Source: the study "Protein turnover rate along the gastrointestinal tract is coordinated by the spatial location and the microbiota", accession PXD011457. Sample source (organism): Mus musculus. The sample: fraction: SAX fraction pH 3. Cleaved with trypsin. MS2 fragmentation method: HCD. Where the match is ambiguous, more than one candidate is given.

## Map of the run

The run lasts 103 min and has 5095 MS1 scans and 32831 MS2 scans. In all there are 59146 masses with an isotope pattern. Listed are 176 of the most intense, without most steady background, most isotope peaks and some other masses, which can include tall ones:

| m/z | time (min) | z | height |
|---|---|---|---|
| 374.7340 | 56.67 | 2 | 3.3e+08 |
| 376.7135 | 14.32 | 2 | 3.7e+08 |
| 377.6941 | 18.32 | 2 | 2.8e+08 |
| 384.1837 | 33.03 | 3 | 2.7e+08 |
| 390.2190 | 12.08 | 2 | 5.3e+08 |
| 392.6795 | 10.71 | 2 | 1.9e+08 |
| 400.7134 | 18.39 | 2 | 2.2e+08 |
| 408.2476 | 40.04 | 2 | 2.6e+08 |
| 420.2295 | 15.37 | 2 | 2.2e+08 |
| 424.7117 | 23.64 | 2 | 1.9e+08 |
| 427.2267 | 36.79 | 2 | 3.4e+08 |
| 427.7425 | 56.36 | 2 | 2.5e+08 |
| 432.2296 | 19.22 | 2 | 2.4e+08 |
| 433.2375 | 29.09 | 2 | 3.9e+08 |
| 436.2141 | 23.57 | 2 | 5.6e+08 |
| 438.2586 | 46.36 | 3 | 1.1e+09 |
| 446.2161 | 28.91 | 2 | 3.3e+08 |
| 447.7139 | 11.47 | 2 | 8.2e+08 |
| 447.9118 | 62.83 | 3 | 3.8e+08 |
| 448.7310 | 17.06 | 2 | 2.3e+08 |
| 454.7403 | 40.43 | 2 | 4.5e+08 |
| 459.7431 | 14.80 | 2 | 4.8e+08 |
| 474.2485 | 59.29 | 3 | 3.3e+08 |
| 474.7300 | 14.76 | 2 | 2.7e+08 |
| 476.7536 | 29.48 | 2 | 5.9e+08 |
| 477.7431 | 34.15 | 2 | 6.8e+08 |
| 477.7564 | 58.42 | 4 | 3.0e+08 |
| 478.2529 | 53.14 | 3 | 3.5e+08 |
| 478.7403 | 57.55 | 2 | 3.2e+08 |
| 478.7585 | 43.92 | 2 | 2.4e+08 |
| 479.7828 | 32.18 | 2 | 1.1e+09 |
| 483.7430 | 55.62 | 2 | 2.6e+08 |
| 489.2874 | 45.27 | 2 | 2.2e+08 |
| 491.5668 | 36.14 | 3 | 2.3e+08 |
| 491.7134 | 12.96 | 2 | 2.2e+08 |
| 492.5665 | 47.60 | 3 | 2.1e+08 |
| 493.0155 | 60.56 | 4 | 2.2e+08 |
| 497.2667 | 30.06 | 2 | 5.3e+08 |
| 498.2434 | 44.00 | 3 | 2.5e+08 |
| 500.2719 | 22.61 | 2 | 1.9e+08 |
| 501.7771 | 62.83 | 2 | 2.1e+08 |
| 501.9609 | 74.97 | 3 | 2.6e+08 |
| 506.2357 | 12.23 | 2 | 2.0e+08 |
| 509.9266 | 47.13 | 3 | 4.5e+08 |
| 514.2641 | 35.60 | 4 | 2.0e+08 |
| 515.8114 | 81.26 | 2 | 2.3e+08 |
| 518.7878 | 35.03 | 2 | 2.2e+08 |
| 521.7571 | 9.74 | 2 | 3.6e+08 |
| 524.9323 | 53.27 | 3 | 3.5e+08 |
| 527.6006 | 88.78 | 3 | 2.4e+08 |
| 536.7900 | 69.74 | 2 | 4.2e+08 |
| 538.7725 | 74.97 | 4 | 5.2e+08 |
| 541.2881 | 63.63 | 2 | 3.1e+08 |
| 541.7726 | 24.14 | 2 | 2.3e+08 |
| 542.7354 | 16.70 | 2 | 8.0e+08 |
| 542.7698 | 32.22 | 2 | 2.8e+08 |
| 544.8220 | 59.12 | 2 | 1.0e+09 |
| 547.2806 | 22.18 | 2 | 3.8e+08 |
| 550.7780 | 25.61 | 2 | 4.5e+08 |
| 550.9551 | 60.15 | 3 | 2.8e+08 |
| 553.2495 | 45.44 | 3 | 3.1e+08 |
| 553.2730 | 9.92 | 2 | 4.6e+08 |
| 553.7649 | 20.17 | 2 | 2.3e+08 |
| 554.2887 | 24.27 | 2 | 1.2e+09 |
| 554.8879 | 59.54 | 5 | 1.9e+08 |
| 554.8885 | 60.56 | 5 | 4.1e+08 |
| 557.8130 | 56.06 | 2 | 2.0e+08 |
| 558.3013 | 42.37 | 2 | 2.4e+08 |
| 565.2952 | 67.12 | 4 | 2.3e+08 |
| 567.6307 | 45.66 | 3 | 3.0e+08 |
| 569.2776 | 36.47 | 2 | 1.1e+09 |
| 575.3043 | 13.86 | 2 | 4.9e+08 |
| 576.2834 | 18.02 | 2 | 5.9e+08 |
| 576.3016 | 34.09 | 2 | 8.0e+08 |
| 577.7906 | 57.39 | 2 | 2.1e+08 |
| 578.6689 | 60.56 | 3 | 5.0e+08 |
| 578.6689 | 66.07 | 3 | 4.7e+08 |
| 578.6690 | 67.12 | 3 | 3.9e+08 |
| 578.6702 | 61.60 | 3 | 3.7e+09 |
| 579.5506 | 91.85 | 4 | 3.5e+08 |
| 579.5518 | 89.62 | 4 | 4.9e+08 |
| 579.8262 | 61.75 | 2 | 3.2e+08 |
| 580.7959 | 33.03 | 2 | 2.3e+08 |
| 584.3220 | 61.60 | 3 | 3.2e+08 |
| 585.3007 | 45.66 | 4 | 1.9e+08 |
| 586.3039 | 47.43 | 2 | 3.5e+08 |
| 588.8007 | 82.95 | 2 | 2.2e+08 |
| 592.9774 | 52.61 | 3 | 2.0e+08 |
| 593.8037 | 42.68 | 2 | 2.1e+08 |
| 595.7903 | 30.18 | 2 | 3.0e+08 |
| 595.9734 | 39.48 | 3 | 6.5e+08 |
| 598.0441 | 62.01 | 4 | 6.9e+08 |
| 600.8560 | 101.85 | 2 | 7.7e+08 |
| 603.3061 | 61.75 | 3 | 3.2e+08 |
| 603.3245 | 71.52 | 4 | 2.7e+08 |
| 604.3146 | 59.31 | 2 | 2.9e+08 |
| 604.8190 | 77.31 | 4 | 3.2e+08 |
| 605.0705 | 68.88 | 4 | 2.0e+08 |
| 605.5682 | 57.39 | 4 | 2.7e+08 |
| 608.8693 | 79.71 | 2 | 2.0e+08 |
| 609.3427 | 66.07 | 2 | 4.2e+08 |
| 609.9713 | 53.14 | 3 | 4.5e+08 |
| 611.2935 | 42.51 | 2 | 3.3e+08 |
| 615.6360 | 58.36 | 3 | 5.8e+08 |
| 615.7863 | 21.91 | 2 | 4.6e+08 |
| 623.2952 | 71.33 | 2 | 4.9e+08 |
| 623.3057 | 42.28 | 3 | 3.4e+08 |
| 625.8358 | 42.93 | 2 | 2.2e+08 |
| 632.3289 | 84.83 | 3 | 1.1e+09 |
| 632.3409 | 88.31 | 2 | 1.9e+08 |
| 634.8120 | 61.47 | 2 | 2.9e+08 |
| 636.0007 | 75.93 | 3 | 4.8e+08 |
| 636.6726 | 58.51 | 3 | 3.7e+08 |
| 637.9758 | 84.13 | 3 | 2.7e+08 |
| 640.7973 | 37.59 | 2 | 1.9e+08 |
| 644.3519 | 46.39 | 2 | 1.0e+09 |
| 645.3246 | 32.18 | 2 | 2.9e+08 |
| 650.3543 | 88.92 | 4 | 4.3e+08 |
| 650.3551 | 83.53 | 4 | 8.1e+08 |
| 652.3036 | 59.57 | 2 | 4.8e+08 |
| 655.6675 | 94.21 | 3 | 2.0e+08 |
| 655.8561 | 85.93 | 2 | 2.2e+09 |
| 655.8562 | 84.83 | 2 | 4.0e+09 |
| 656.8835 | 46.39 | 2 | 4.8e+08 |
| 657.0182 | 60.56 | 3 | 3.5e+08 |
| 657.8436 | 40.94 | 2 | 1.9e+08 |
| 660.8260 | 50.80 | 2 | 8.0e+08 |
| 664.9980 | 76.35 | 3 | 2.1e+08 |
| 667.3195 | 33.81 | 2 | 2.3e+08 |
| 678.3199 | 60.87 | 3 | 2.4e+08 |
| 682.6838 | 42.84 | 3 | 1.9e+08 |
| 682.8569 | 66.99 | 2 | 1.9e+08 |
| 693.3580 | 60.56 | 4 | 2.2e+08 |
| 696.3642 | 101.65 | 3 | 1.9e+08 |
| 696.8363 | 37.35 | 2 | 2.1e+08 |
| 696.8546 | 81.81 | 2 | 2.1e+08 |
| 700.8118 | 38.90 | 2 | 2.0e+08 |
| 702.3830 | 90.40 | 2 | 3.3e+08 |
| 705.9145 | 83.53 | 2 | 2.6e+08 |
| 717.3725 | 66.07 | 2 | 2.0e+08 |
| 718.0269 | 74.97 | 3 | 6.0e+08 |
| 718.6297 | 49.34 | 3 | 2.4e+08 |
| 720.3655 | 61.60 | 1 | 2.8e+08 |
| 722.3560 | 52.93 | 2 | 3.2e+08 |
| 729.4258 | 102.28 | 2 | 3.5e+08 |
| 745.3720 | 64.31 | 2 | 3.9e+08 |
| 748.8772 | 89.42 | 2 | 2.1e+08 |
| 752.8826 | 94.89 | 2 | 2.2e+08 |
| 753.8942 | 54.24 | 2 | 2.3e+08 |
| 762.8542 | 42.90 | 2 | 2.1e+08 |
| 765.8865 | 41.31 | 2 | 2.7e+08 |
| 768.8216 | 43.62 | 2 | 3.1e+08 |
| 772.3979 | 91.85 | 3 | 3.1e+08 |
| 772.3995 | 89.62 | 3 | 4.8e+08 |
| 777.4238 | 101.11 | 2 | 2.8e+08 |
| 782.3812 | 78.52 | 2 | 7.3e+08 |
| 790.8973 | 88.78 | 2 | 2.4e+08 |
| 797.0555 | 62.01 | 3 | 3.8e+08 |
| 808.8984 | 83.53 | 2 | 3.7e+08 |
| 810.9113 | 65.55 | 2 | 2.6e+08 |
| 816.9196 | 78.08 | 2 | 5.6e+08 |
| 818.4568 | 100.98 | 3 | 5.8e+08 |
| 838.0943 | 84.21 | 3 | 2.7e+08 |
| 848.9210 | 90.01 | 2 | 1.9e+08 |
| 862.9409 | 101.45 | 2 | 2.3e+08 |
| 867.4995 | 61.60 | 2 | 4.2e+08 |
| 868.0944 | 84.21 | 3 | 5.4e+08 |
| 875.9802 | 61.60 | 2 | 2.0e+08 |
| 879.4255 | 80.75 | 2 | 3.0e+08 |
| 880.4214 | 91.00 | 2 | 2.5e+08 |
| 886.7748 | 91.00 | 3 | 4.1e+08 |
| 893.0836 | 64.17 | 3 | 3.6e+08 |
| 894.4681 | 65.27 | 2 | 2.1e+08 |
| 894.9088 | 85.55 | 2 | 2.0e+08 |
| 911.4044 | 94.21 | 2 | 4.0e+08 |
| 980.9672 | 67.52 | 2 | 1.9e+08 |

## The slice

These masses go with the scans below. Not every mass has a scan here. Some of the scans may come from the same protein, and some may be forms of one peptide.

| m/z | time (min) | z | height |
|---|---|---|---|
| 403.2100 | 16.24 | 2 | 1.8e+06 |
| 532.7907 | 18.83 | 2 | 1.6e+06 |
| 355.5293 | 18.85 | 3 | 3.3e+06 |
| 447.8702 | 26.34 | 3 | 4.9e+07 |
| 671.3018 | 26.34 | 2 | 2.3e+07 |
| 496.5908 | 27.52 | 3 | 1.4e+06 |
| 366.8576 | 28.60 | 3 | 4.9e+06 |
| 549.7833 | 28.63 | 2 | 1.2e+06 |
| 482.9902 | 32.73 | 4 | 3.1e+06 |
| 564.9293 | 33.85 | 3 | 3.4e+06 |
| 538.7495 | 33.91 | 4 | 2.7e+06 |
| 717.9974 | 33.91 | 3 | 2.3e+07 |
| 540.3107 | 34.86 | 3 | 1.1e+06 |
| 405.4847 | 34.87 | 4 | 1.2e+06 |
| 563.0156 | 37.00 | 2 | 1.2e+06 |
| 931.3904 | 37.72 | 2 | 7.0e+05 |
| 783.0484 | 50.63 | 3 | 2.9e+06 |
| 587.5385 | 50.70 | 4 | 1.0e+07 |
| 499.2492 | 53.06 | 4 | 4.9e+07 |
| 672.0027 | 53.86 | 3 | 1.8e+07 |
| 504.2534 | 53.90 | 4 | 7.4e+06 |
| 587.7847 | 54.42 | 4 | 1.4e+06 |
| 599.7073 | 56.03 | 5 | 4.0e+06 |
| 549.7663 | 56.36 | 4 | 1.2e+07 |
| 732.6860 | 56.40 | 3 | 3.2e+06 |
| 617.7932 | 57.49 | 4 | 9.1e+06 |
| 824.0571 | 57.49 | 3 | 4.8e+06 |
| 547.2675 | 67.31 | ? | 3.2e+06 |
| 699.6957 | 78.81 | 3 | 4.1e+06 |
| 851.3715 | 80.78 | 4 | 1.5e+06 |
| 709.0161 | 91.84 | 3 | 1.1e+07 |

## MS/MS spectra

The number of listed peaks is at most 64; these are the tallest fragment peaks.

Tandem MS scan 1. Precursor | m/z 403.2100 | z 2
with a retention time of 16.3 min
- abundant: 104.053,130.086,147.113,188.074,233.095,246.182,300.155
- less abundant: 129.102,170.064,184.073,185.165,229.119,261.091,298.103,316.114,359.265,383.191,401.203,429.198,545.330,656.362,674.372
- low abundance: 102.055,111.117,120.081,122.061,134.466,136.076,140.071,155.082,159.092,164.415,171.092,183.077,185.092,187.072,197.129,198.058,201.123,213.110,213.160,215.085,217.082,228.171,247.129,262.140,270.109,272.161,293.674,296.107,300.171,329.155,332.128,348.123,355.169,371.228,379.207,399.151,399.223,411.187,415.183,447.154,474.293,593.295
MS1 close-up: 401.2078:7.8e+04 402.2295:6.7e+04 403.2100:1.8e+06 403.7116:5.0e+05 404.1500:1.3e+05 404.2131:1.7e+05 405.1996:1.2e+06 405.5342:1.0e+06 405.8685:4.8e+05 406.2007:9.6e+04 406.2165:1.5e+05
Fragment matches: y1 +K = 147.11 | y2 +V = 246.18 | y3 +L = 359.27 | y4 +D = 474.29 | y5 +A = 545.33 | y6 +E = 674.37 | b2 +ME = 261.09 | b3 +A = 332.13 | b4 +D = 447.15 | y1-H2O = 129.10 | y1-NH3 = 130.09 | y2-H2O = 228.17 | y6-H2O = 656.36 | a2 = 233.10 | LV-CO internal = 185.17 | AD internal = 187.07 | DL-CO internal = 201.12 | LV internal = 213.16 | DL internal = 229.12 | EAD-H2O internal = 298.10 | ADL internal = 300.16 | EAD internal = 316.11 | ADLV internal = 399.22 | EADL internal = 429.20 | imm(E) = 102.06 | imm(M) = 104.05
Proposed peptide: MEADLVK
ID confidence: 0.99

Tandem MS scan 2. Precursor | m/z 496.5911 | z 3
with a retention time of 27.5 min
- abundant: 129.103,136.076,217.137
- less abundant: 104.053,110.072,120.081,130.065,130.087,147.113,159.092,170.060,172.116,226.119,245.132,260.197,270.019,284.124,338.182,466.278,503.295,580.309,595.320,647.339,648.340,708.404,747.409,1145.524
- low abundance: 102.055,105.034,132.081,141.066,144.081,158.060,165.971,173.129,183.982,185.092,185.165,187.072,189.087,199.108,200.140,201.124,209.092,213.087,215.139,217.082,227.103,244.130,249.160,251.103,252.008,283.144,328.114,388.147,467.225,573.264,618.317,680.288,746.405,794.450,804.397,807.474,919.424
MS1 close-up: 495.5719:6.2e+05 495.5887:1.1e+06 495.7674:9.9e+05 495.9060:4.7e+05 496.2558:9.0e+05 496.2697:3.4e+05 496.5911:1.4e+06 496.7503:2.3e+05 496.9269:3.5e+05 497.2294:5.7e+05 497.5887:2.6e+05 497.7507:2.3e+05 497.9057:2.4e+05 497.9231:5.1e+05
Fragment matches: y1 +K = 147.11 | y3 +YR = 466.28 | y4 +E = 595.32 | y5 +L = 708.40 | y6 +V = 807.47 | b2 +DK = 244.13 | b6 = 680.29 | y1-H2O = 129.10 | y1-NH3 = 130.09 | b2-H2O = 226.12 | b2-NH3 = 227.10 | imm(E) = 102.06 | imm(Y) = 136.08
Proposed peptide: DKADSYVLEYRK selected as M+1
ID confidence: 0.99

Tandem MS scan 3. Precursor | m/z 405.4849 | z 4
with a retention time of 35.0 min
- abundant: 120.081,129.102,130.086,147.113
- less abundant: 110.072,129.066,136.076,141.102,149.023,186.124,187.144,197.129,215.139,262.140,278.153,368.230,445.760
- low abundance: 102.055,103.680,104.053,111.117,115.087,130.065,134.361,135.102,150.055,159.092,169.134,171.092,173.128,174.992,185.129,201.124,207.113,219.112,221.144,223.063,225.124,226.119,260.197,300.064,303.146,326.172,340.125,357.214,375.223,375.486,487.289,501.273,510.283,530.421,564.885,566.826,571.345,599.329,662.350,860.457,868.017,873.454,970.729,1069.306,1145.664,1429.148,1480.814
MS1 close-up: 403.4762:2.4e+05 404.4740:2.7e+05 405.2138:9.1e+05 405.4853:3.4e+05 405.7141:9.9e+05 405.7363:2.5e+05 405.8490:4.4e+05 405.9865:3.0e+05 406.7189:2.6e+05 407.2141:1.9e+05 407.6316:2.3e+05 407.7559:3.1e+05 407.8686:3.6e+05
Fragment matches: y1 +K = 147.11 | y2 +D = 262.14 | y3 +I = 375.22 | y5 +PV = 571.35 | y7++ +YR = 445.76 | y8++ +E = 510.28 | y9++ +L = 566.83 | b5 = 487.29 | y1-H2O = 129.10 | y1-NH3 = 130.09 | y3-H2O = 357.21 | y8-H2O++ = 501.27 | b4-H2O = 368.23 | imm(E) = 102.06 | imm(Y) = 136.08
Proposed peptide: TGKVTLEYRPVIDK
ID confidence: 0.99

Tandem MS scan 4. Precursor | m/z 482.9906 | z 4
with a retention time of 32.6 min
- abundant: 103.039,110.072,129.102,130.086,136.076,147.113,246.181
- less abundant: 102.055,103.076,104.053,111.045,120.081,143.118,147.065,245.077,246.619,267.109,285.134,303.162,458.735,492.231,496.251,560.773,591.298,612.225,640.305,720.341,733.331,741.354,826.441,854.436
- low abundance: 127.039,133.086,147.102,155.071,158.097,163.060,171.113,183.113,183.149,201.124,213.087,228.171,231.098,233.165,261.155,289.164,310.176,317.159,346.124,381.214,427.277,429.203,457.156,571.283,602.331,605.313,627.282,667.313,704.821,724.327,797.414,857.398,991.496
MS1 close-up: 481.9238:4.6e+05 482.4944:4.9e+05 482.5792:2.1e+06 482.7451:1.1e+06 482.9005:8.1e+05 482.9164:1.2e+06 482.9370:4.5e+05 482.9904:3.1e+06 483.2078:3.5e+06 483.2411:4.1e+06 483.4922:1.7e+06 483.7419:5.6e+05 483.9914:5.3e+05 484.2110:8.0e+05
Fragment matches: y1 +K = 147.11 | y2 +V = 246.18 | y5 +TED = 591.30 | y6 +E = 720.34 | y7 +H = 857.40 | y7++ = 429.20 | b1 +(+57.02)-L = 171.11 | y1-H2O = 129.10 | y1-NH3 = 130.09 | y2-H2O = 228.17 | a1 = 143.12 | TED internal = 346.12 | imm(E) = 102.06 | imm(M) = 104.05 | imm(H) = 110.07
Proposed peptide: (+57.02)-LGLMRDDTLHETEDVK
ID confidence: 0.30

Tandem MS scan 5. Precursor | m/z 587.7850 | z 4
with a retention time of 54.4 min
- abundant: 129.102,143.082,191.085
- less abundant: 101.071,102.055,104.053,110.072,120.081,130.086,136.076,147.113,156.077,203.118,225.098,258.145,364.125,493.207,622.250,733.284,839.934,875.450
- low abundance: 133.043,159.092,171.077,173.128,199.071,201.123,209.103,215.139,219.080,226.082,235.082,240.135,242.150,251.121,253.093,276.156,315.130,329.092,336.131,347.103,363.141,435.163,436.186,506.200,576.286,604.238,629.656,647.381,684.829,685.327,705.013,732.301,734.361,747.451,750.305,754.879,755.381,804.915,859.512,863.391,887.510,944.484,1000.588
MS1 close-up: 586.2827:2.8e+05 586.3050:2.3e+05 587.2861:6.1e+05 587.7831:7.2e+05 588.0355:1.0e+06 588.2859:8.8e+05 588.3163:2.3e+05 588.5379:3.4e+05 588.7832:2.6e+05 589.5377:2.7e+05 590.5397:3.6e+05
Fragment matches: y1 +K = 147.11 | y2 +E = 276.16 | y3 +C(+57.02) = 436.19 | y4 +G = 493.21 | y5 +E = 622.25 | y6 +Q = 750.31 | y7 +L = 863.39 | y13++ = 754.88 | y15++ +AV = 839.93 | y16++ +A = 875.45 | y17+++ +H = 629.66 | b2 +SM = 219.08 | y1-H2O = 129.10 | y1-NH3 = 130.09 | y2-H2O = 258.15 | y5-H2O = 604.24 | y6-H2O = 732.30 | y6-NH3 = 733.28 | b13-H2O++ = 684.83 | b14-H2O++ = 734.36 | a2 = 191.09 | AA internal = 143.08 | HA internal = 209.10 | N(+0.98)H-CO internal = 225.10 | LQ internal = 242.15 | N(+0.98)H internal = 253.09 | QEG internal = 315.13 | EGC(+57.02)-H2O internal = 329.09 | EGC(+57.02) internal = 347.10 | imm(Q) = 101.07 | imm(E) = 102.06 | imm(M) = 104.05 | imm(H) = 110.07 | imm(F) = 120.08 | imm(C(cam)) = 133.04
Proposed peptide: SMQN(+0.98)HAAVFRVGSVLQEGC(+57.02)EK
ID confidence: 0.80
Other contenders: SMQ(+0.98)NHAAVFRVGSVLQEGC(+57.02)EK - 0.10; SMQNHAAVFRVGSVLQEGC(+57.02)EK selected as M+1 - 0.05

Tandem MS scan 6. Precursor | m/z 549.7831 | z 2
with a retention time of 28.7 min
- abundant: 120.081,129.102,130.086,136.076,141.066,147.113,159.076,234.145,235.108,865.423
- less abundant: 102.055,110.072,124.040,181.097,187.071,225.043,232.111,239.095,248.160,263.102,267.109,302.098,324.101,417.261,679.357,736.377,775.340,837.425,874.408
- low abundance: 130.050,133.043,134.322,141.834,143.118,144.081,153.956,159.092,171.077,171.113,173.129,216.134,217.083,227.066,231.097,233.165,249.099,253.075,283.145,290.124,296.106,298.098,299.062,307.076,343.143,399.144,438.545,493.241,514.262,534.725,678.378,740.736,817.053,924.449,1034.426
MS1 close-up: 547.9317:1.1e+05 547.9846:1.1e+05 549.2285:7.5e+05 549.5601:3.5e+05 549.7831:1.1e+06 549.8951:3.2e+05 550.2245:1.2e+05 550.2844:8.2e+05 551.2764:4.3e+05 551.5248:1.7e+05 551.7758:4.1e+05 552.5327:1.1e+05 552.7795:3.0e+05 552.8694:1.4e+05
Fragment matches: y1 +K = 147.11 | y2 +S = 234.15 | y8++ = 493.24 | b3 +LFR = 417.26 | b5 +FD = 679.36 | b6 +G = 736.38 | b7 +E = 865.42 | y1-H2O = 129.10 | y1-NH3 = 130.09 | y2-H2O = 216.13 | a2 = 233.17 | a7 = 837.43 | imm(E) = 102.06 | imm(F) = 120.08
Proposed peptide: LFRFDGESK
ID confidence: 0.99
Likely co-fragmented peptide: GEDFYC(+57.02)VTC(+57.02)HETK, charge 3, m/z 549.23; its peaks: b2 = 187.07 | y2 = 248.16 | b3 = 302.10 | y4 = 514.26 | y6 = 775.34 | y7 = 874.41

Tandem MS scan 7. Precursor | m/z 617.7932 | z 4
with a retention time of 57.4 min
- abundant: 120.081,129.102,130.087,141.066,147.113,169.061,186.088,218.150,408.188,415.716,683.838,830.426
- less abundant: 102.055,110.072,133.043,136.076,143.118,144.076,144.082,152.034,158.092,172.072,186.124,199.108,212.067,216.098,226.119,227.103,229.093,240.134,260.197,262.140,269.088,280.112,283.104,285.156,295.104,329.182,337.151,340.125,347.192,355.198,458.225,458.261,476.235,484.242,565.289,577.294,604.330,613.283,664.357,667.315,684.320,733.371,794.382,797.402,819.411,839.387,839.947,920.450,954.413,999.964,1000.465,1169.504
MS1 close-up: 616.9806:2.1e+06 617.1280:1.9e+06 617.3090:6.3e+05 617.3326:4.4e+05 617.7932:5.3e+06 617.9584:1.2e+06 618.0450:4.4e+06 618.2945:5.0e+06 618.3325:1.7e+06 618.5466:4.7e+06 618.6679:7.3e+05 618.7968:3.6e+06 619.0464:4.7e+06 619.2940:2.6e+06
Fragment matches: y1 +K = 147.11 | y2 +A = 218.15 | y3 +E = 347.19 | y4 +E = 476.24 | y5 +K = 604.33 | y6 +E = 733.37 | y7 +P = 830.43 | y7++ = 415.72 | y16++ = 999.96 | b2 +AN = 186.09 | y1-H2O = 129.10 | y1-NH3 = 130.09 | y3-H2O = 329.18 | y4-H2O = 458.23 | b2-NH3 = 169.06 | b3-NH3 = 283.10 | b4-NH3 = 340.13 | a2 = 158.09 | NG-CO internal = 144.08 | NG internal = 172.07 | PE-CO internal = 199.11 | TN internal = 216.10 | PE internal = 227.10 | NN internal = 229.09 | NGI internal = 285.16 | PEK internal = 355.20 | PEKE internal = 484.24 | C(+57.02)FLR internal = 577.29 | PEKEE internal = 613.28 | PEKEEA internal = 684.32 | imm(E) = 102.06 | imm(F) = 120.08 | imm(C(cam)) = 133.04 | y16++ iso1 = 1000.47
Proposed peptide: ANNGIC(+57.02)FLRFDDTNPEKEEAK
ID confidence: 0.90

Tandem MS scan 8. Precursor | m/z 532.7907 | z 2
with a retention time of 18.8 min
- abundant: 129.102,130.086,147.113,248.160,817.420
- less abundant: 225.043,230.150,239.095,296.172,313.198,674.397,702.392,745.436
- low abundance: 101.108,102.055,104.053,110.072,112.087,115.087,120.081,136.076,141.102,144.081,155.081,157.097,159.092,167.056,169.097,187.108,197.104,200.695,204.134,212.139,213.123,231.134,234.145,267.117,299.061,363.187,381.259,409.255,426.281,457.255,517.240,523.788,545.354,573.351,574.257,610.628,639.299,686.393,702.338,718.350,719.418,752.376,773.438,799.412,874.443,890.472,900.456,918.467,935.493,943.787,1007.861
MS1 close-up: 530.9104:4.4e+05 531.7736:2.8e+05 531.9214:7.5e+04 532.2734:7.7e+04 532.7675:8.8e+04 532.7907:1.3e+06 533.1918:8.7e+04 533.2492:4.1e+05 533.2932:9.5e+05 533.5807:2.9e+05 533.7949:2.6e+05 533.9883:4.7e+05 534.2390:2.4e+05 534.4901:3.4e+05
Fragment matches: y1 +K = 147.11 | y2 +T = 248.16 | y3 +D = 363.19 | y5 +FE = 639.30 | y6 +L = 752.38 | b2 +VG = 157.10 | b3 +R = 313.20 | b4 +L = 426.28 | b5 +F = 573.35 | b6 +E = 702.39 | b7 +D = 817.42 | b8 +T = 918.47 | y1-NH3 = 130.09 | y2-H2O = 230.15 | y2-NH3 = 231.13 | y7-H2O = 890.47 | b3-NH3 = 296.17 | b4-NH3 = 409.26 | b7-H2O = 799.41 | b8-H2O = 900.46 | a2 = 129.10 | a5 = 545.35 | a6 = 674.40 | prec-H2O++ = 523.79 | imm(K) = 101.11 | imm(E) = 102.06 | imm(R-NH3) = 112.09 | imm(F) = 120.08
Proposed peptide: VGRLFEDTK
ID confidence: 0.99

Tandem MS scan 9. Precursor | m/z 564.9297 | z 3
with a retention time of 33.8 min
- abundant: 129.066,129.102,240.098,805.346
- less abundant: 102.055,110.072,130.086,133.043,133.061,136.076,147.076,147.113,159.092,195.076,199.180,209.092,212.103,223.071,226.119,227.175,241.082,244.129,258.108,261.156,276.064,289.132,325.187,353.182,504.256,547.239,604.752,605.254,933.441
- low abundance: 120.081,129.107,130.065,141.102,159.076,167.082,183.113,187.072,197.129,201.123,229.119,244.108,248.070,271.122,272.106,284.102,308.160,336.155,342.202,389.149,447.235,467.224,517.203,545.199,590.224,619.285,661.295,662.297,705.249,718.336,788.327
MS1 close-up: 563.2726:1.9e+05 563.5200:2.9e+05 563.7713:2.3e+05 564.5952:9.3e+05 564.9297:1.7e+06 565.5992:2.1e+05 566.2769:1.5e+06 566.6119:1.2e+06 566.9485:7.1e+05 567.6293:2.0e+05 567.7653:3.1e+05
Fragment matches: y1 +K = 147.11 | y2 +N = 261.16 | y3 +W = 447.24 | y4 +G = 504.26 | y5 +D = 619.29 | y7 +GE = 805.35 | y8 +K = 933.44 | y8++ = 467.22 | y9++ +C(+57.02) = 547.24 | y10++ +D = 604.75 | y11++ +L = 661.30 | b2 +EQ = 258.11 | y1-H2O = 129.10 | y1-NH3 = 130.09 | y2-NH3 = 244.13 | y7-NH3 = 788.33 | b2-H2O = 240.10 | b2-NH3 = 241.08 | b3-H2O = 353.18 | a1 = 102.06 | GE-CO internal = 159.08 | GE internal = 187.07 | LL-CO internal = 199.18 | LD-CO internal = 201.12 | LL internal = 227.18 | LD internal = 229.12 | GW internal = 244.11 | DC(+57.02)-CO internal = 248.07 | DC(+57.02) internal = 276.06 | C(+57.02)K internal = 289.13 | LLD internal = 342.20 | LDC(+57.02) internal = 389.15 | imm(C(cam)) = 133.04 | imm(W) = 159.09 | y10++ iso1 = 605.25
Proposed peptide: EQLLDC(+57.02)KGEDGWNK selected as M+1
ID confidence: 0.99

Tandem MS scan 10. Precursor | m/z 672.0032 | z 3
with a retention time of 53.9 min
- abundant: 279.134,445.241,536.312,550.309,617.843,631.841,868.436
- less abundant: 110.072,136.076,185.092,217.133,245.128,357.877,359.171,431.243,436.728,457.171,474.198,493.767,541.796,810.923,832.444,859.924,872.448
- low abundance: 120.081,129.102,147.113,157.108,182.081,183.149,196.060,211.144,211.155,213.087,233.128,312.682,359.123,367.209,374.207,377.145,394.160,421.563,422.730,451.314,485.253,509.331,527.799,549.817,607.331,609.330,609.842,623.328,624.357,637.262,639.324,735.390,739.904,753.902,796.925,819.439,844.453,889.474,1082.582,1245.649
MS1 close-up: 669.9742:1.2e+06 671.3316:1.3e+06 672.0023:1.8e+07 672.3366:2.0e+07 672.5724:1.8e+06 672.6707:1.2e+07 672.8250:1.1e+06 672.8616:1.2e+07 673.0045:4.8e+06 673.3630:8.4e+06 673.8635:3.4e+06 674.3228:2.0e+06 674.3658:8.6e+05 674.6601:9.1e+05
Fragment matches: y1 +Y = 182.08 | y2 +P = 279.13 | y3 +D = 394.16 | b4 = 509.33 | b5 +D = 624.36 | b5++ = 312.68 | b8 +AGH = 889.47 | b8++ = 445.24 | b9++ +P = 493.77 | b10++ +L = 550.31 | b11++ +Y = 631.84 | b13++ +PF = 753.90 | b14++ +N = 810.92 | b15++ +D = 868.44 | y5-H2O = 637.26 | b2-NH3++ = 120.08 | b5-NH3 = 607.33 | b7-NH3 = 735.39 | b8-NH3 = 872.45 | b8-NH3++ = 436.73 | b9-NH3++ = 485.25 | b10-NH3 = 1082.58 | b10-NH3++ = 541.80 | b11-NH3 = 1245.65 | b11-NH3++ = 623.33 | b15-NH3++ = 859.92 | PL-CO internal = 183.15 | DP-CO internal = 185.09 | PL internal = 211.14 | DP internal = 213.09 | PF-CO internal = 217.13 | PF internal = 245.13 | PFN internal = 359.17 | PLY internal = 374.21 | FND internal = 377.15 | PFND internal = 474.20 | imm(H) = 110.07 | imm(Y) = 136.08
Proposed peptide: RVPRDAGHPLYPFNDPY
ID confidence: 0.99

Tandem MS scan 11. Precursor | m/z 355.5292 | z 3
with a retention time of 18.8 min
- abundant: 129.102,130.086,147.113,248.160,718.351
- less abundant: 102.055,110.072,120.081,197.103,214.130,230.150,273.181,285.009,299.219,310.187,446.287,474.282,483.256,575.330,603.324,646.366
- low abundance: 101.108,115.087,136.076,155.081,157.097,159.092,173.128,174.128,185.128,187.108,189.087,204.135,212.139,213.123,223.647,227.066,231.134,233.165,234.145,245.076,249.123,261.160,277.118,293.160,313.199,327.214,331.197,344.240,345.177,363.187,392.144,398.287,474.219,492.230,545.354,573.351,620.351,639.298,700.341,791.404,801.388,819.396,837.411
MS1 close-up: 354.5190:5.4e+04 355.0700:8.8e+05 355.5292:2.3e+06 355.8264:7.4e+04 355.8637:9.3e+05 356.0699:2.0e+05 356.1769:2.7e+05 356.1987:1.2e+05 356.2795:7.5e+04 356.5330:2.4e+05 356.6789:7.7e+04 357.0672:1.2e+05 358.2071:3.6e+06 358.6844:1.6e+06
The same neutral mass as scan 8, in a different charge state and at about the same time. The peaks in common include that scan's b2, b3, b5, y1, y2, y3 and y5.
Fragment matches: y1 +K = 147.11 | y2 +T = 248.16 | y3 +D = 363.19 | y4 +E = 492.23 | y5 +F = 639.30 | y8++ +GRL = 483.26 | b2 +VG = 157.10 | b3 +R = 313.20 | b5 +LF = 573.35 | y1-NH3 = 130.09 | y2-H2O = 230.15 | y2-NH3 = 231.13 | y3-H2O = 345.18 | y4-H2O = 474.22 | a2 = 129.10 | a5 = 545.35 | GR internal = 214.13 | ED-H2O internal = 227.07 | LF-CO internal = 233.17 | ED internal = 245.08 | FE-CO internal = 249.12 | LF internal = 261.16 | FE internal = 277.12 | GRL internal = 327.21 | FED internal = 392.14 | GRLF internal = 474.28 | imm(K) = 101.11 | imm(E) = 102.06 | imm(F) = 120.08
Proposed peptide: VGRLFEDTK
ID confidence: 0.99

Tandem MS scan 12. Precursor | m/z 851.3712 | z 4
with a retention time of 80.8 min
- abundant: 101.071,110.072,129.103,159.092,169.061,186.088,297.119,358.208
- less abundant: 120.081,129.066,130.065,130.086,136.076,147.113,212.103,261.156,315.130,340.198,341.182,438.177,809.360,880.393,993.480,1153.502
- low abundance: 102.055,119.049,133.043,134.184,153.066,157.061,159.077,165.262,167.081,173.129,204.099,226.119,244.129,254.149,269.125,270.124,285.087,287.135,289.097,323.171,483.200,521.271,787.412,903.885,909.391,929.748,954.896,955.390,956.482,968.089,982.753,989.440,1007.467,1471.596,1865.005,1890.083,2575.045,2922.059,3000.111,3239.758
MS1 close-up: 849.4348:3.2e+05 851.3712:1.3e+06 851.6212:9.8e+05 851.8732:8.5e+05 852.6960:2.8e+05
Fragment matches: y1 +K = 147.11 | y2 +N = 261.16 | y3 +P = 358.21 | y4 +Y = 521.27 | y6 +C(+57.02)Q = 809.36 | y7 +A = 880.39 | y8 +I = 993.48 | y9 +C(+57.02) = 1153.50 | b3 +EGQ = 315.13 | y1-H2O = 129.10 | y1-NH3 = 130.09 | y2-NH3 = 244.13 | y3-H2O = 340.20 | y3-NH3 = 341.18 | b2-H2O = 169.06 | b3-H2O = 297.12 | b4-H2O = 483.20 | a1 = 102.06 | a2 = 159.08 | a3 = 287.14 | GQ internal = 186.09 | PN internal = 212.10 | C(+57.02)Q internal = 289.10 | imm(Q) = 101.07 | imm(H) = 110.07 | imm(F) = 120.08 | imm(C(cam)) = 133.04 | imm(Y) = 136.08 | imm(W) = 159.09
Proposed peptide: EGQWDC(+57.02)SLC(+57.02)FVRNEASATHC(+57.02)IAC(+57.02)QYPNK selected as M+1
ID confidence: 0.90

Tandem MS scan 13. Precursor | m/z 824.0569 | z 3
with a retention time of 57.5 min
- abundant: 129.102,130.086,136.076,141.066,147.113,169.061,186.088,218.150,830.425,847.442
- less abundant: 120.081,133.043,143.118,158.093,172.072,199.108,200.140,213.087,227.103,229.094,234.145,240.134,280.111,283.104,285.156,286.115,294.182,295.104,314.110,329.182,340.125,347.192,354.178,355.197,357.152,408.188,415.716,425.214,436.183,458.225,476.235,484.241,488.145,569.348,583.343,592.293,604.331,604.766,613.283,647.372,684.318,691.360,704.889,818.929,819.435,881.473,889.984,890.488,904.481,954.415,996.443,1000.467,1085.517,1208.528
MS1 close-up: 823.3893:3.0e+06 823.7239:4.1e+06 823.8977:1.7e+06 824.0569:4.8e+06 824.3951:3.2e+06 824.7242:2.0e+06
Fragment matches: y1 +K = 147.11 | y2 +A = 218.15 | y3 +E = 347.19 | y4 +E = 476.24 | y5 +K = 604.33 | y7 +PE = 830.43 | y7++ = 415.72 | b2 +AN = 186.09 | b4 +NG = 357.15 | y1-H2O = 129.10 | y1-NH3 = 130.09 | y2-H2O = 200.14 | y3-H2O = 329.18 | y4-H2O = 458.23 | b2-NH3 = 169.06 | b3-NH3 = 283.10 | b4-NH3 = 340.13 | a2 = 158.09 | NGI internal = 285.16 | NNG internal = 286.12 | PEK internal = 355.20 | PEKE internal = 484.24 | PEKEE internal = 613.28 | PEKEEA internal = 684.32 | imm(F) = 120.08 | imm(C(cam)) = 133.04
Proposed peptide: ANNGIC(+57.02)FLRFDDTNPEKEEAK selected as M+2
ID confidence: 0.50
Other contenders: ANNGIC(+57.02)FLRFDDTN(+0.98)PEKEEAK selected as M+1 - 0.40
Deamidation and a 13C precursor both add about 1 Da.

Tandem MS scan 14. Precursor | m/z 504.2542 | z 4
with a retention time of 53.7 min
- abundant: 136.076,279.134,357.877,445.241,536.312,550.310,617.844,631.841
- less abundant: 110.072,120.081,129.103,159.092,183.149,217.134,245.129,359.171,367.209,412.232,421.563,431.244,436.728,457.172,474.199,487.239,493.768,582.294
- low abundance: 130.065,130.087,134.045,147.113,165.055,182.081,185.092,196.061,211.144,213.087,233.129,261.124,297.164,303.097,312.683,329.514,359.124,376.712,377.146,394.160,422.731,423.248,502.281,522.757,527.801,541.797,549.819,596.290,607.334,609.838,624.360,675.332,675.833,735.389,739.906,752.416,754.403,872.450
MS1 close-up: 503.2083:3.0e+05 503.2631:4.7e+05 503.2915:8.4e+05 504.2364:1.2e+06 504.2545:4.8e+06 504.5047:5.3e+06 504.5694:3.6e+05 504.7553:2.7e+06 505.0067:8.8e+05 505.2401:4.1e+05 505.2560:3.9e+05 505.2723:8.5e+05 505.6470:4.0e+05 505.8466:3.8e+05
The same neutral mass as scan 10, at another charge and at about the same time. Shared peaks include scan 10's b5++, b8++, b9++, b10++, b11++, y1, y2 and y3.
Fragment matches: y1 +Y = 182.08 | y2 +P = 279.13 | y3 +D = 394.16 | b5 = 624.36 | b5++ = 312.68 | b7 +AG = 752.42 | b7++ = 376.71 | b8++ +H = 445.24 | b8+++ = 297.16 | b9++ +P = 493.77 | b9+++ = 329.51 | b10++ +L = 550.31 | b10+++ = 367.21 | b11++ +Y = 631.84 | b11+++ = 421.56 | y2-H2O = 261.12 | b2-NH3++ = 120.08 | b5-NH3 = 607.33 | b7-NH3 = 735.39 | b8-NH3 = 872.45 | b8-NH3++ = 436.73 | b10-NH3++ = 541.80 | PL-CO internal = 183.15 | DP-CO internal = 185.09 | PL internal = 211.14 | DP internal = 213.09 | PF-CO internal = 217.13 | PF internal = 245.13 | PFN internal = 359.17 | FND internal = 377.15 | PFND internal = 474.20 | imm(H) = 110.07 | imm(Y) = 136.08
Proposed peptide: RVPRDAGHPLYPFNDPY
ID confidence: 0.99

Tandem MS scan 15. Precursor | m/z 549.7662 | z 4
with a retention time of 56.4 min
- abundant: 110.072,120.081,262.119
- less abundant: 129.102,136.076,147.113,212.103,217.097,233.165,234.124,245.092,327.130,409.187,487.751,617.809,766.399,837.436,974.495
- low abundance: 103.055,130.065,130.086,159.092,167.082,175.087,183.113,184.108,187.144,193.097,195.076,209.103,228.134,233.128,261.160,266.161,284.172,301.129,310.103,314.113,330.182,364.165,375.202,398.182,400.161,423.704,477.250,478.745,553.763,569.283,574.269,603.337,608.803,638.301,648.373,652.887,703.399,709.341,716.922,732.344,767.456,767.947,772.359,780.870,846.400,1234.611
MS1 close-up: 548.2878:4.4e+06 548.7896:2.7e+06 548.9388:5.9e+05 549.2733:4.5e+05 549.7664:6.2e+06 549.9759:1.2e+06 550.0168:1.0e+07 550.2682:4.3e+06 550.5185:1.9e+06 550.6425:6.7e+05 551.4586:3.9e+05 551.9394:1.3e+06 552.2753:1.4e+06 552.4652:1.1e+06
Fragment matches: y1 +K = 147.11 | y2 +H = 284.17 | y4 +YR = 603.34 | y5 +Y = 766.40 | y6 +A = 837.44 | y7 +H = 974.50 | y7++ = 487.75 | y8++ +Y = 569.28 | y9 +P = 1234.61 | y9++ = 617.81 | y11++ +ND = 732.34 | y12++ +P = 780.87 | b2 +FN = 262.12 | b3 +F = 409.19 | b15+++ = 638.30 | y1-H2O = 129.10 | y1-NH3 = 130.09 | y2-H2O = 266.16 | y12-NH3++ = 772.36 | b2-NH3 = 245.09 | a2 = 234.12 | NP-CO internal = 184.11 | HA internal = 209.10 | NP internal = 212.10 | LN internal = 228.13 | FL-CO internal = 233.17 | FL internal = 261.16 | YH internal = 301.13 | PND internal = 327.13 | NFL internal = 375.20 | PYH internal = 398.18 | imm(H) = 110.07 | imm(F) = 120.08 | imm(Y) = 136.08
Proposed peptide: FNFLNPNDPYHAYYRHK
ID confidence: 0.99

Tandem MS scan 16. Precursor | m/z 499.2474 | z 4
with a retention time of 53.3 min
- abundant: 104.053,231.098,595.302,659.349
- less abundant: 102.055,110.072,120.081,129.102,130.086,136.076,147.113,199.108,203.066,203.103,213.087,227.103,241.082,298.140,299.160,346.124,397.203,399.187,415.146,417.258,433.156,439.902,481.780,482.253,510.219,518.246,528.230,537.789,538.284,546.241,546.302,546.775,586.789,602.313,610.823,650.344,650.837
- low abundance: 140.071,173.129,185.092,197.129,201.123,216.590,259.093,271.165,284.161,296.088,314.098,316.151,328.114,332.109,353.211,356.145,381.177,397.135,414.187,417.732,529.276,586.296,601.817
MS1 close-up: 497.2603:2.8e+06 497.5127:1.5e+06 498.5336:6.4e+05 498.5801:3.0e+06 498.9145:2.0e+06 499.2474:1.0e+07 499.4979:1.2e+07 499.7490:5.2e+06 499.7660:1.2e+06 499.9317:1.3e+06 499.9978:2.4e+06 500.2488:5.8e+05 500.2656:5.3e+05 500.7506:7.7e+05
Fragment matches: y1 +K = 147.11 | y3 +RN = 417.26 | y7++ = 481.78 | y8++ +E = 546.30 | y9++ +E = 610.82 | y10++ +P = 659.35 | y10+++ = 439.90 | b2 +TE = 231.10 | b3 +D = 346.12 | b4 +S = 433.16 | b5 +L = 546.24 | y1-H2O = 129.10 | y1-NH3 = 130.09 | y8-NH3++ = 537.79 | y9-H2O++ = 601.82 | y9-NH3++ = 602.31 | y10-H2O++ = 650.34 | y10-NH3++ = 650.84 | b2-H2O = 213.09 | b3-H2O = 328.11 | b4-H2O = 415.15 | b5-H2O = 528.23 | a2 = 203.10 | a5 = 518.25 | SL-CO internal = 173.13 | PE-CO internal = 199.11 | SL internal = 201.12 | DS internal = 203.07 | PE internal = 227.10 | EE-H2O internal = 241.08 | EE internal = 259.09 | DSL-H2O internal = 298.14 | EDS-H2O internal = 314.10 | DSL internal = 316.15 | EDS internal = 332.11 | PEE internal = 356.15 | imm(E) = 102.06 | imm(M) = 104.05 | imm(F) = 120.08
Proposed peptide: TEDSLMPEEEFLRRNK
ID confidence: 0.99

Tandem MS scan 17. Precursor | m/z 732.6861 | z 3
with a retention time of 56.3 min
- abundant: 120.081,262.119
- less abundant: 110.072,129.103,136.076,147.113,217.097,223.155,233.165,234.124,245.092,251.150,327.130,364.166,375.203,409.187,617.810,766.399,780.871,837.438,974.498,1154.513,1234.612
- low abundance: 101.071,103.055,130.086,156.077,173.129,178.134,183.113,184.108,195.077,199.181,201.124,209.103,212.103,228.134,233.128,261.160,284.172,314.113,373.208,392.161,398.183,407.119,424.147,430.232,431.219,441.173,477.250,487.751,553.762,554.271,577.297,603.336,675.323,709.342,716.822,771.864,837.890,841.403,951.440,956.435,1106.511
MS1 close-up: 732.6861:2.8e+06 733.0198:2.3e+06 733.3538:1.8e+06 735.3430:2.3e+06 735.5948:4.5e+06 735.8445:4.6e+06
The same neutral mass as scan 15, in a different charge state and at about the same time. The peaks in common include that scan's y4, y5, y6, y7, y7++, y9, y9++ and y12++.
Fragment matches: y1 +K = 147.11 | y2 +H = 284.17 | y4 +YR = 603.34 | y5 +Y = 766.40 | y6 +A = 837.44 | y7 +H = 974.50 | y7++ = 487.75 | y9 +PY = 1234.61 | y9++ = 617.81 | y10++ +D = 675.32 | y12++ +PN = 780.87 | y13++ +N = 837.89 | b2 +FN = 262.12 | b3 +F = 409.19 | y1-H2O = 129.10 | y1-NH3 = 130.09 | y12-H2O++ = 771.86 | b2-NH3 = 245.09 | b3-NH3 = 392.16 | a2 = 234.12 | NP-CO internal = 184.11 | HA internal = 209.10 | NP internal = 212.10 | LN internal = 228.13 | FL-CO internal = 233.17 | FL internal = 261.16 | PND internal = 327.13 | NFL internal = 375.20 | PYH internal = 398.18 | NPND internal = 441.17 | AYYR internal = 554.27 | imm(H) = 110.07 | imm(F) = 120.08 | imm(Y) = 136.08
Proposed peptide: FNFLNPNDPYHAYYRHK
ID confidence: 0.99

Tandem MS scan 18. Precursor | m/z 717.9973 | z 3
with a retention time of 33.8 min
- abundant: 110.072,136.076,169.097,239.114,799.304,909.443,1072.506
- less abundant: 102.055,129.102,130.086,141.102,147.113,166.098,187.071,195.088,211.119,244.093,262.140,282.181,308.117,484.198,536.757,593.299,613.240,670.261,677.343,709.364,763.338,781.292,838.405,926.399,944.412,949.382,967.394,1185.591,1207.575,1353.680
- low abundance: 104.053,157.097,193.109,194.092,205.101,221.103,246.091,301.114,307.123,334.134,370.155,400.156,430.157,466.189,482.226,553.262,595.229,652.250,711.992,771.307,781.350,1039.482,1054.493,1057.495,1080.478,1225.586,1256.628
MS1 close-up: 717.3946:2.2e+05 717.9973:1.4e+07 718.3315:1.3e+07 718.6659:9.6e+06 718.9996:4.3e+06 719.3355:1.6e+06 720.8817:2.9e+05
Fragment matches: y1 +K = 147.11 | y2 +D = 262.14 | y4 +GY = 482.23 | y5 +A = 553.26 | y6 +R = 709.36 | y7 +E = 838.41 | y8 +A = 909.44 | y9 +Y = 1072.51 | y9++ = 536.76 | y10 +I = 1185.59 | y10++ = 593.30 | y11 +A = 1256.63 | y12 +P = 1353.68 | y12++ = 677.34 | b2 +HT = 239.11 | b3 +M = 370.16 | b4 +N = 484.20 | b5 +E = 613.24 | b5++ = 307.12 | b6 +G = 670.26 | b7 +E = 799.30 | b7++ = 400.16 | b9 +PA = 967.39 | b10 +I = 1080.48 | y1-H2O = 129.10 | y1-NH3 = 130.09 | y9-H2O = 1054.49 | b2-H2O = 221.10 | b4-H2O = 466.19 | b5-H2O = 595.23 | b6-H2O = 652.25 | b7-H2O = 781.29 | b9-H2O = 949.38 | a2 = 211.12 | a7 = 771.31 | prec-H2O+++ = 711.99 | PA-CO internal = 141.10 | PA internal = 169.10 | EG internal = 187.07 | NE internal = 244.09 | MN internal = 246.09 | PAI internal = 282.18 | NEG internal = 301.11 | NEGE internal = 430.16 | imm(E) = 102.06 | imm(M) = 104.05 | imm(H) = 110.07 | imm(Y) = 136.08
Proposed peptide: HTMNEGEPAIYAERAGYDK
ID confidence: 0.99

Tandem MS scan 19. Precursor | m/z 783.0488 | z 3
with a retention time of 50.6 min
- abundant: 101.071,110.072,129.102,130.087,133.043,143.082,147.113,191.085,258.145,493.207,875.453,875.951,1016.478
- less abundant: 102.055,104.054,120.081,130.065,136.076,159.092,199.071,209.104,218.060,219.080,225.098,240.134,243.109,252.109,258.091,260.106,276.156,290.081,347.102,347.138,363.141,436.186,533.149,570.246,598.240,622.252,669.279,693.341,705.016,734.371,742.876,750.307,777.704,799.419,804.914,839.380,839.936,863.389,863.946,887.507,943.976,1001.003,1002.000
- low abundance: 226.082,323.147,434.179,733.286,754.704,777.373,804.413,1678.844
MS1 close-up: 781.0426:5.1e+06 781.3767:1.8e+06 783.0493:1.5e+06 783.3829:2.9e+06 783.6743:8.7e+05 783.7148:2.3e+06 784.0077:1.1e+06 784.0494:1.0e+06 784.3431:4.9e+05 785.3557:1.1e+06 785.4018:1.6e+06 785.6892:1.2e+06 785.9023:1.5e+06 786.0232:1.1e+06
Fragment matches: y1 +K = 147.11 | y2 +E = 276.16 | y3 +C(+57.02) = 436.19 | y4 +G = 493.21 | y5 +E = 622.25 | y6 +Q = 750.31 | y7 +L = 863.39 | y14++ = 804.41 | y15 +A = 1678.84 | y15++ = 839.94 | y16++ +A = 875.45 | y17++ +H = 943.98 | y18++ +N = 1001.00 | b2 +SM = 219.08 | b3 +Q = 347.14 | b5 +NH = 598.24 | b6 +A = 669.28 | b8 +AV = 839.38 | b13++ = 693.34 | b14++ +V = 742.88 | b15++ +L = 799.42 | y1-H2O = 129.10 | y1-NH3 = 130.09 | y2-H2O = 258.15 | y6-NH3 = 733.29 | a2 = 191.09 | a5 = 570.25 | prec-NH3+++ = 777.37 | AA internal = 143.08 | HA internal = 209.10 | GC(+57.02) internal = 218.06 | QN internal = 243.11 | NH internal = 252.11 | MQ internal = 260.11 | C(+57.02)E internal = 290.08 | NHA internal = 323.15 | EGC(+57.02) internal = 347.10 | imm(Q) = 101.07 | imm(E) = 102.06 | imm(M) = 104.05 | imm(H) = 110.07 | imm(F) = 120.08 | imm(C(cam)) = 133.04 | y14++ iso1 = 804.91 | y16++ iso1 = 875.95
Proposed peptide: SMQNHAAVFRVGSVLQEGC(+57.02)EK
ID confidence: 0.99

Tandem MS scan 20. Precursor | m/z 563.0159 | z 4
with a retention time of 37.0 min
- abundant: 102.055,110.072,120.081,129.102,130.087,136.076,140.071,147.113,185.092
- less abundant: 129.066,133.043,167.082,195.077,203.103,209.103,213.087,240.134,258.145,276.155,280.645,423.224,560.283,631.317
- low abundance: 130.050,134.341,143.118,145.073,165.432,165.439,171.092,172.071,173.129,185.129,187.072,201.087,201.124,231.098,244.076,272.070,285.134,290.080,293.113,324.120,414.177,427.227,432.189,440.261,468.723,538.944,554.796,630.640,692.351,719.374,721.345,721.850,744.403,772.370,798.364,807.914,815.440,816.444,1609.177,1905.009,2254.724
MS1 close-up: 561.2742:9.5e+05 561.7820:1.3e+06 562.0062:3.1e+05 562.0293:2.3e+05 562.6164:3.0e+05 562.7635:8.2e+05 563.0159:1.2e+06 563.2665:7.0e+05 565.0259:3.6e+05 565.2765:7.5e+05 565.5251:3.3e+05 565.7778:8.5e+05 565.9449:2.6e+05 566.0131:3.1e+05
Fragment matches: y1 +K = 147.11 | y2 +E = 276.16 | y3 +F = 423.22 | y4 +H = 560.28 | y4++ = 280.65 | y5 +A = 631.32 | y6 +L = 744.40 | y7 +A = 815.44 | y14++ = 807.91 | y14+++ = 538.94 | b2 +ET = 231.10 | y1-H2O = 129.10 | y1-NH3 = 130.09 | y2-H2O = 258.15 | b2-H2O = 213.09 | a1 = 102.06 | a2 = 203.10 | NG internal = 172.07 | AL internal = 185.13 | GE internal = 187.07 | EA internal = 201.09 | AH internal = 209.10 | EC(+57.02)-H2O internal = 272.07 | HF internal = 285.13 | EC(+57.02) internal = 290.08 | HFE internal = 414.18 | imm(H) = 110.07 | imm(F) = 120.08 | imm(C(cam)) = 133.04 | y7 iso1 = 816.44
Proposed peptide: ETEC(+57.02)NGERAKEEALAHFEK selected as M+1
ID confidence: 0.95

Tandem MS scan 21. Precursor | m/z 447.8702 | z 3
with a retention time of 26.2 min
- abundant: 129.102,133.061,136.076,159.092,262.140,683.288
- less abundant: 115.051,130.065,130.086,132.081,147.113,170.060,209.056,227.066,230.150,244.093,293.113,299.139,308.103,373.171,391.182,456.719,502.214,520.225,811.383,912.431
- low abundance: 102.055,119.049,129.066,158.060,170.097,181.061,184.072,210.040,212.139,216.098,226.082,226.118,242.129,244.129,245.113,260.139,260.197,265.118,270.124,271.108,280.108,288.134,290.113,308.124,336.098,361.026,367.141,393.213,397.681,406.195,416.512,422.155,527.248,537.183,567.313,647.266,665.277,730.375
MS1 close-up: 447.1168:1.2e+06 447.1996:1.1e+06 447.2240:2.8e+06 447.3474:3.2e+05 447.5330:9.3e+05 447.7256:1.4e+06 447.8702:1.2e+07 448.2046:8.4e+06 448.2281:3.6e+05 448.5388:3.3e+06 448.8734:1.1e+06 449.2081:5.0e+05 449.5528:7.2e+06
Fragment matches: y1 +K = 147.11 | y2 +D = 262.14 | y3 +E = 391.18 | y4 +E = 520.23 | y5 +Y = 683.29 | y6 +K = 811.38 | y6++ = 406.20 | y7 +T = 912.43 | y7++ = 456.72 | b2 +DQ = 244.09 | y1-H2O = 129.10 | y1-NH3 = 130.09 | y2-H2O = 244.13 | y2-NH3 = 245.11 | y3-H2O = 373.17 | y4-H2O = 502.21 | y5-H2O = 665.28 | y6-NH3++ = 397.68 | b2-H2O = 226.08 | b2-NH3 = 227.07 | a2 = 216.10 | TK-H2O internal = 212.14 | TK internal = 230.15 | WT-CO internal = 260.14 | YE-CO internal = 265.12 | WT-H2O internal = 270.12 | WT internal = 288.13 | YE internal = 293.11 | TKY internal = 393.21 | YEE internal = 422.16 | YEED internal = 537.18 | imm(E) = 102.06 | imm(Y) = 136.08 | imm(W) = 159.09
Proposed peptide: DQWTKYEEDK
ID confidence: 0.99

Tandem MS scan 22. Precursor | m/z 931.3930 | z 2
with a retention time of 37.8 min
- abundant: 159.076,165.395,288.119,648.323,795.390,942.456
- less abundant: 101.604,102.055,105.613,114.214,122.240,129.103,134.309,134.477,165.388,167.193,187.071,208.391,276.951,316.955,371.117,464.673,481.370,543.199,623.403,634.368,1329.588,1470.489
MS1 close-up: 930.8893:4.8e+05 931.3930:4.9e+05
Fragment matches: y5 = 648.32 | y6 +F = 795.39 | y7 +F = 942.46 | y10 +EEE = 1329.59 | b2 +TG = 159.08 | b3 +E = 288.12 | y1-H2O = 129.10 | b12-NH3 = 1470.49 | GE internal = 187.07 | imm(E) = 102.06
Proposed peptide: TGEEDEEEFFC(+57.02)NRAK selected as M+1
ID confidence: 0.90

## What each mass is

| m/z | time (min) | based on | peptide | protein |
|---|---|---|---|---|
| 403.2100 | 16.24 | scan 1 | MEADLVK | Qars1 |
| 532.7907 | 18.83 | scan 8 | VGRLFEDTK | Tes |
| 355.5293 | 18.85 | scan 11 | VGRLFEDTK | Tes |
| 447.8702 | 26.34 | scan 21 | DQWTKYEEDK | Uqcrb |
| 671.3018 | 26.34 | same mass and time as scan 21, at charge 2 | DQWTKYEEDK | Uqcrb |
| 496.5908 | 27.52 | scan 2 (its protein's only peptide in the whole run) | DKADSYVLEYRK selected as M+1 | Trim36 (rests on one peptide) |
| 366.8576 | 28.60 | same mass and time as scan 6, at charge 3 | LFRFDGESK | Ranbp2 |
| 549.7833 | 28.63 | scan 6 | LFRFDGESK | Ranbp2 |
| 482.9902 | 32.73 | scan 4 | (+57.02)-LGLMRDDTLHETEDVK (only a guess) | Uqcrb, if the peptide is right |
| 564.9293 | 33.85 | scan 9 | EQLLDC(+57.02)KGEDGWNK selected as M+1 | Ranbp2 |
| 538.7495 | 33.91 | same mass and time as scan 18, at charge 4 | HTMNEGEPAIYAERAGYDK | Tes |
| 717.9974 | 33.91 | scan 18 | HTMNEGEPAIYAERAGYDK | Tes |
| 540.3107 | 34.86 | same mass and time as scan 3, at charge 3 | TGKVTLEYRPVIDK | Sdha |
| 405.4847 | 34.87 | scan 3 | TGKVTLEYRPVIDK | Sdha |
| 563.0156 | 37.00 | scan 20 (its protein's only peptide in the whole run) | ETEC(+57.02)NGERAKEEALAHFEK selected as M+1 | Trim36 (rests on one peptide) |
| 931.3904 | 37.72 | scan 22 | TGEEDEEEFFC(+57.02)NRAK selected as M+1 | Ranbp2 |
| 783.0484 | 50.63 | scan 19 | SMQNHAAVFRVGSVLQEGC(+57.02)EK | Sdha |
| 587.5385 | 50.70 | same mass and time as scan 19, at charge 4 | SMQNHAAVFRVGSVLQEGC(+57.02)EK | Sdha |
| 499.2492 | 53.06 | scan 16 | TEDSLMPEEEFLRRNK | Sf3a1 |
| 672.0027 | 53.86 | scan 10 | RVPRDAGHPLYPFNDPY | Akr1a1 |
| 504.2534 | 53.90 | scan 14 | RVPRDAGHPLYPFNDPY | Akr1a1 |
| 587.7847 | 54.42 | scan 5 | SMQN(+0.98)HAAVFRVGSVLQEGC(+57.02)EK (modification uncertain) | Sdha |
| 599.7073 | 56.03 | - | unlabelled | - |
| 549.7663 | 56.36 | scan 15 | FNFLNPNDPYHAYYRHK | Sf3a1 |
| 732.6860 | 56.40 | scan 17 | FNFLNPNDPYHAYYRHK | Sf3a1 |
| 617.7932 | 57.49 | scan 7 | ANNGIC(+57.02)FLRFDDTNPEKEEAK | Qars1 |
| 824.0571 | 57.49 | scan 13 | ANNGIC(+57.02)FLRFDDTNPEKEEAK selected as M+2 (uncertain) | Qars1 |
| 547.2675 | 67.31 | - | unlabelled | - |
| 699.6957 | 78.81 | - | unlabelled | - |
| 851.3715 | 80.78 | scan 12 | EGQWDC(+57.02)SLC(+57.02)FVRNEASATHC(+57.02)IAC(+57.02)QYPNK selected as M+1 | Ranbp2 |
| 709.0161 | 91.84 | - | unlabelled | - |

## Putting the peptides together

- Scans 1, 7 and 13: 2 peptides of Glutamine--tRNA ligase (Qars1, Q8BML9). These scans cover residues 181-187 and 293-313 of its 775 residues.
- Scans 2 and 20: 2 peptides of E3 ubiquitin-protein ligase Trim36 (Trim36, Q80WG7). These scans cover residues 287-305 and 443-454 of its 729 residues.
- Scans 3, 5 and 19: 2 peptides of Succinate dehydrogenase [ubiquinone] flavoprotein subunit, mitochondrial (Sdha, Q8K2B3). These scans cover residues 518-538 and 634-647 of its 664 residues.
- Scans 6, 9, 12 and 22: 4 peptides of E3 SUMO-protein ligase RanBP2 (Ranbp2, Q9ERU9). These scans cover residues 136-149, 1180-1203 and 1559-1586 of its 3053 residues.
- Scans 8, 11 and 18: 2 peptides of Testin (Tes, Q921W7). These scans cover residues 63-71 and 239-257 of its 419 residues.
- Scans 15, 16 and 17: 2 peptides of Splicing factor 3A subunit 1 (Sf3a1, Q8K4Z5). These scans cover residues 81-97 and 685-700 of its 791 residues.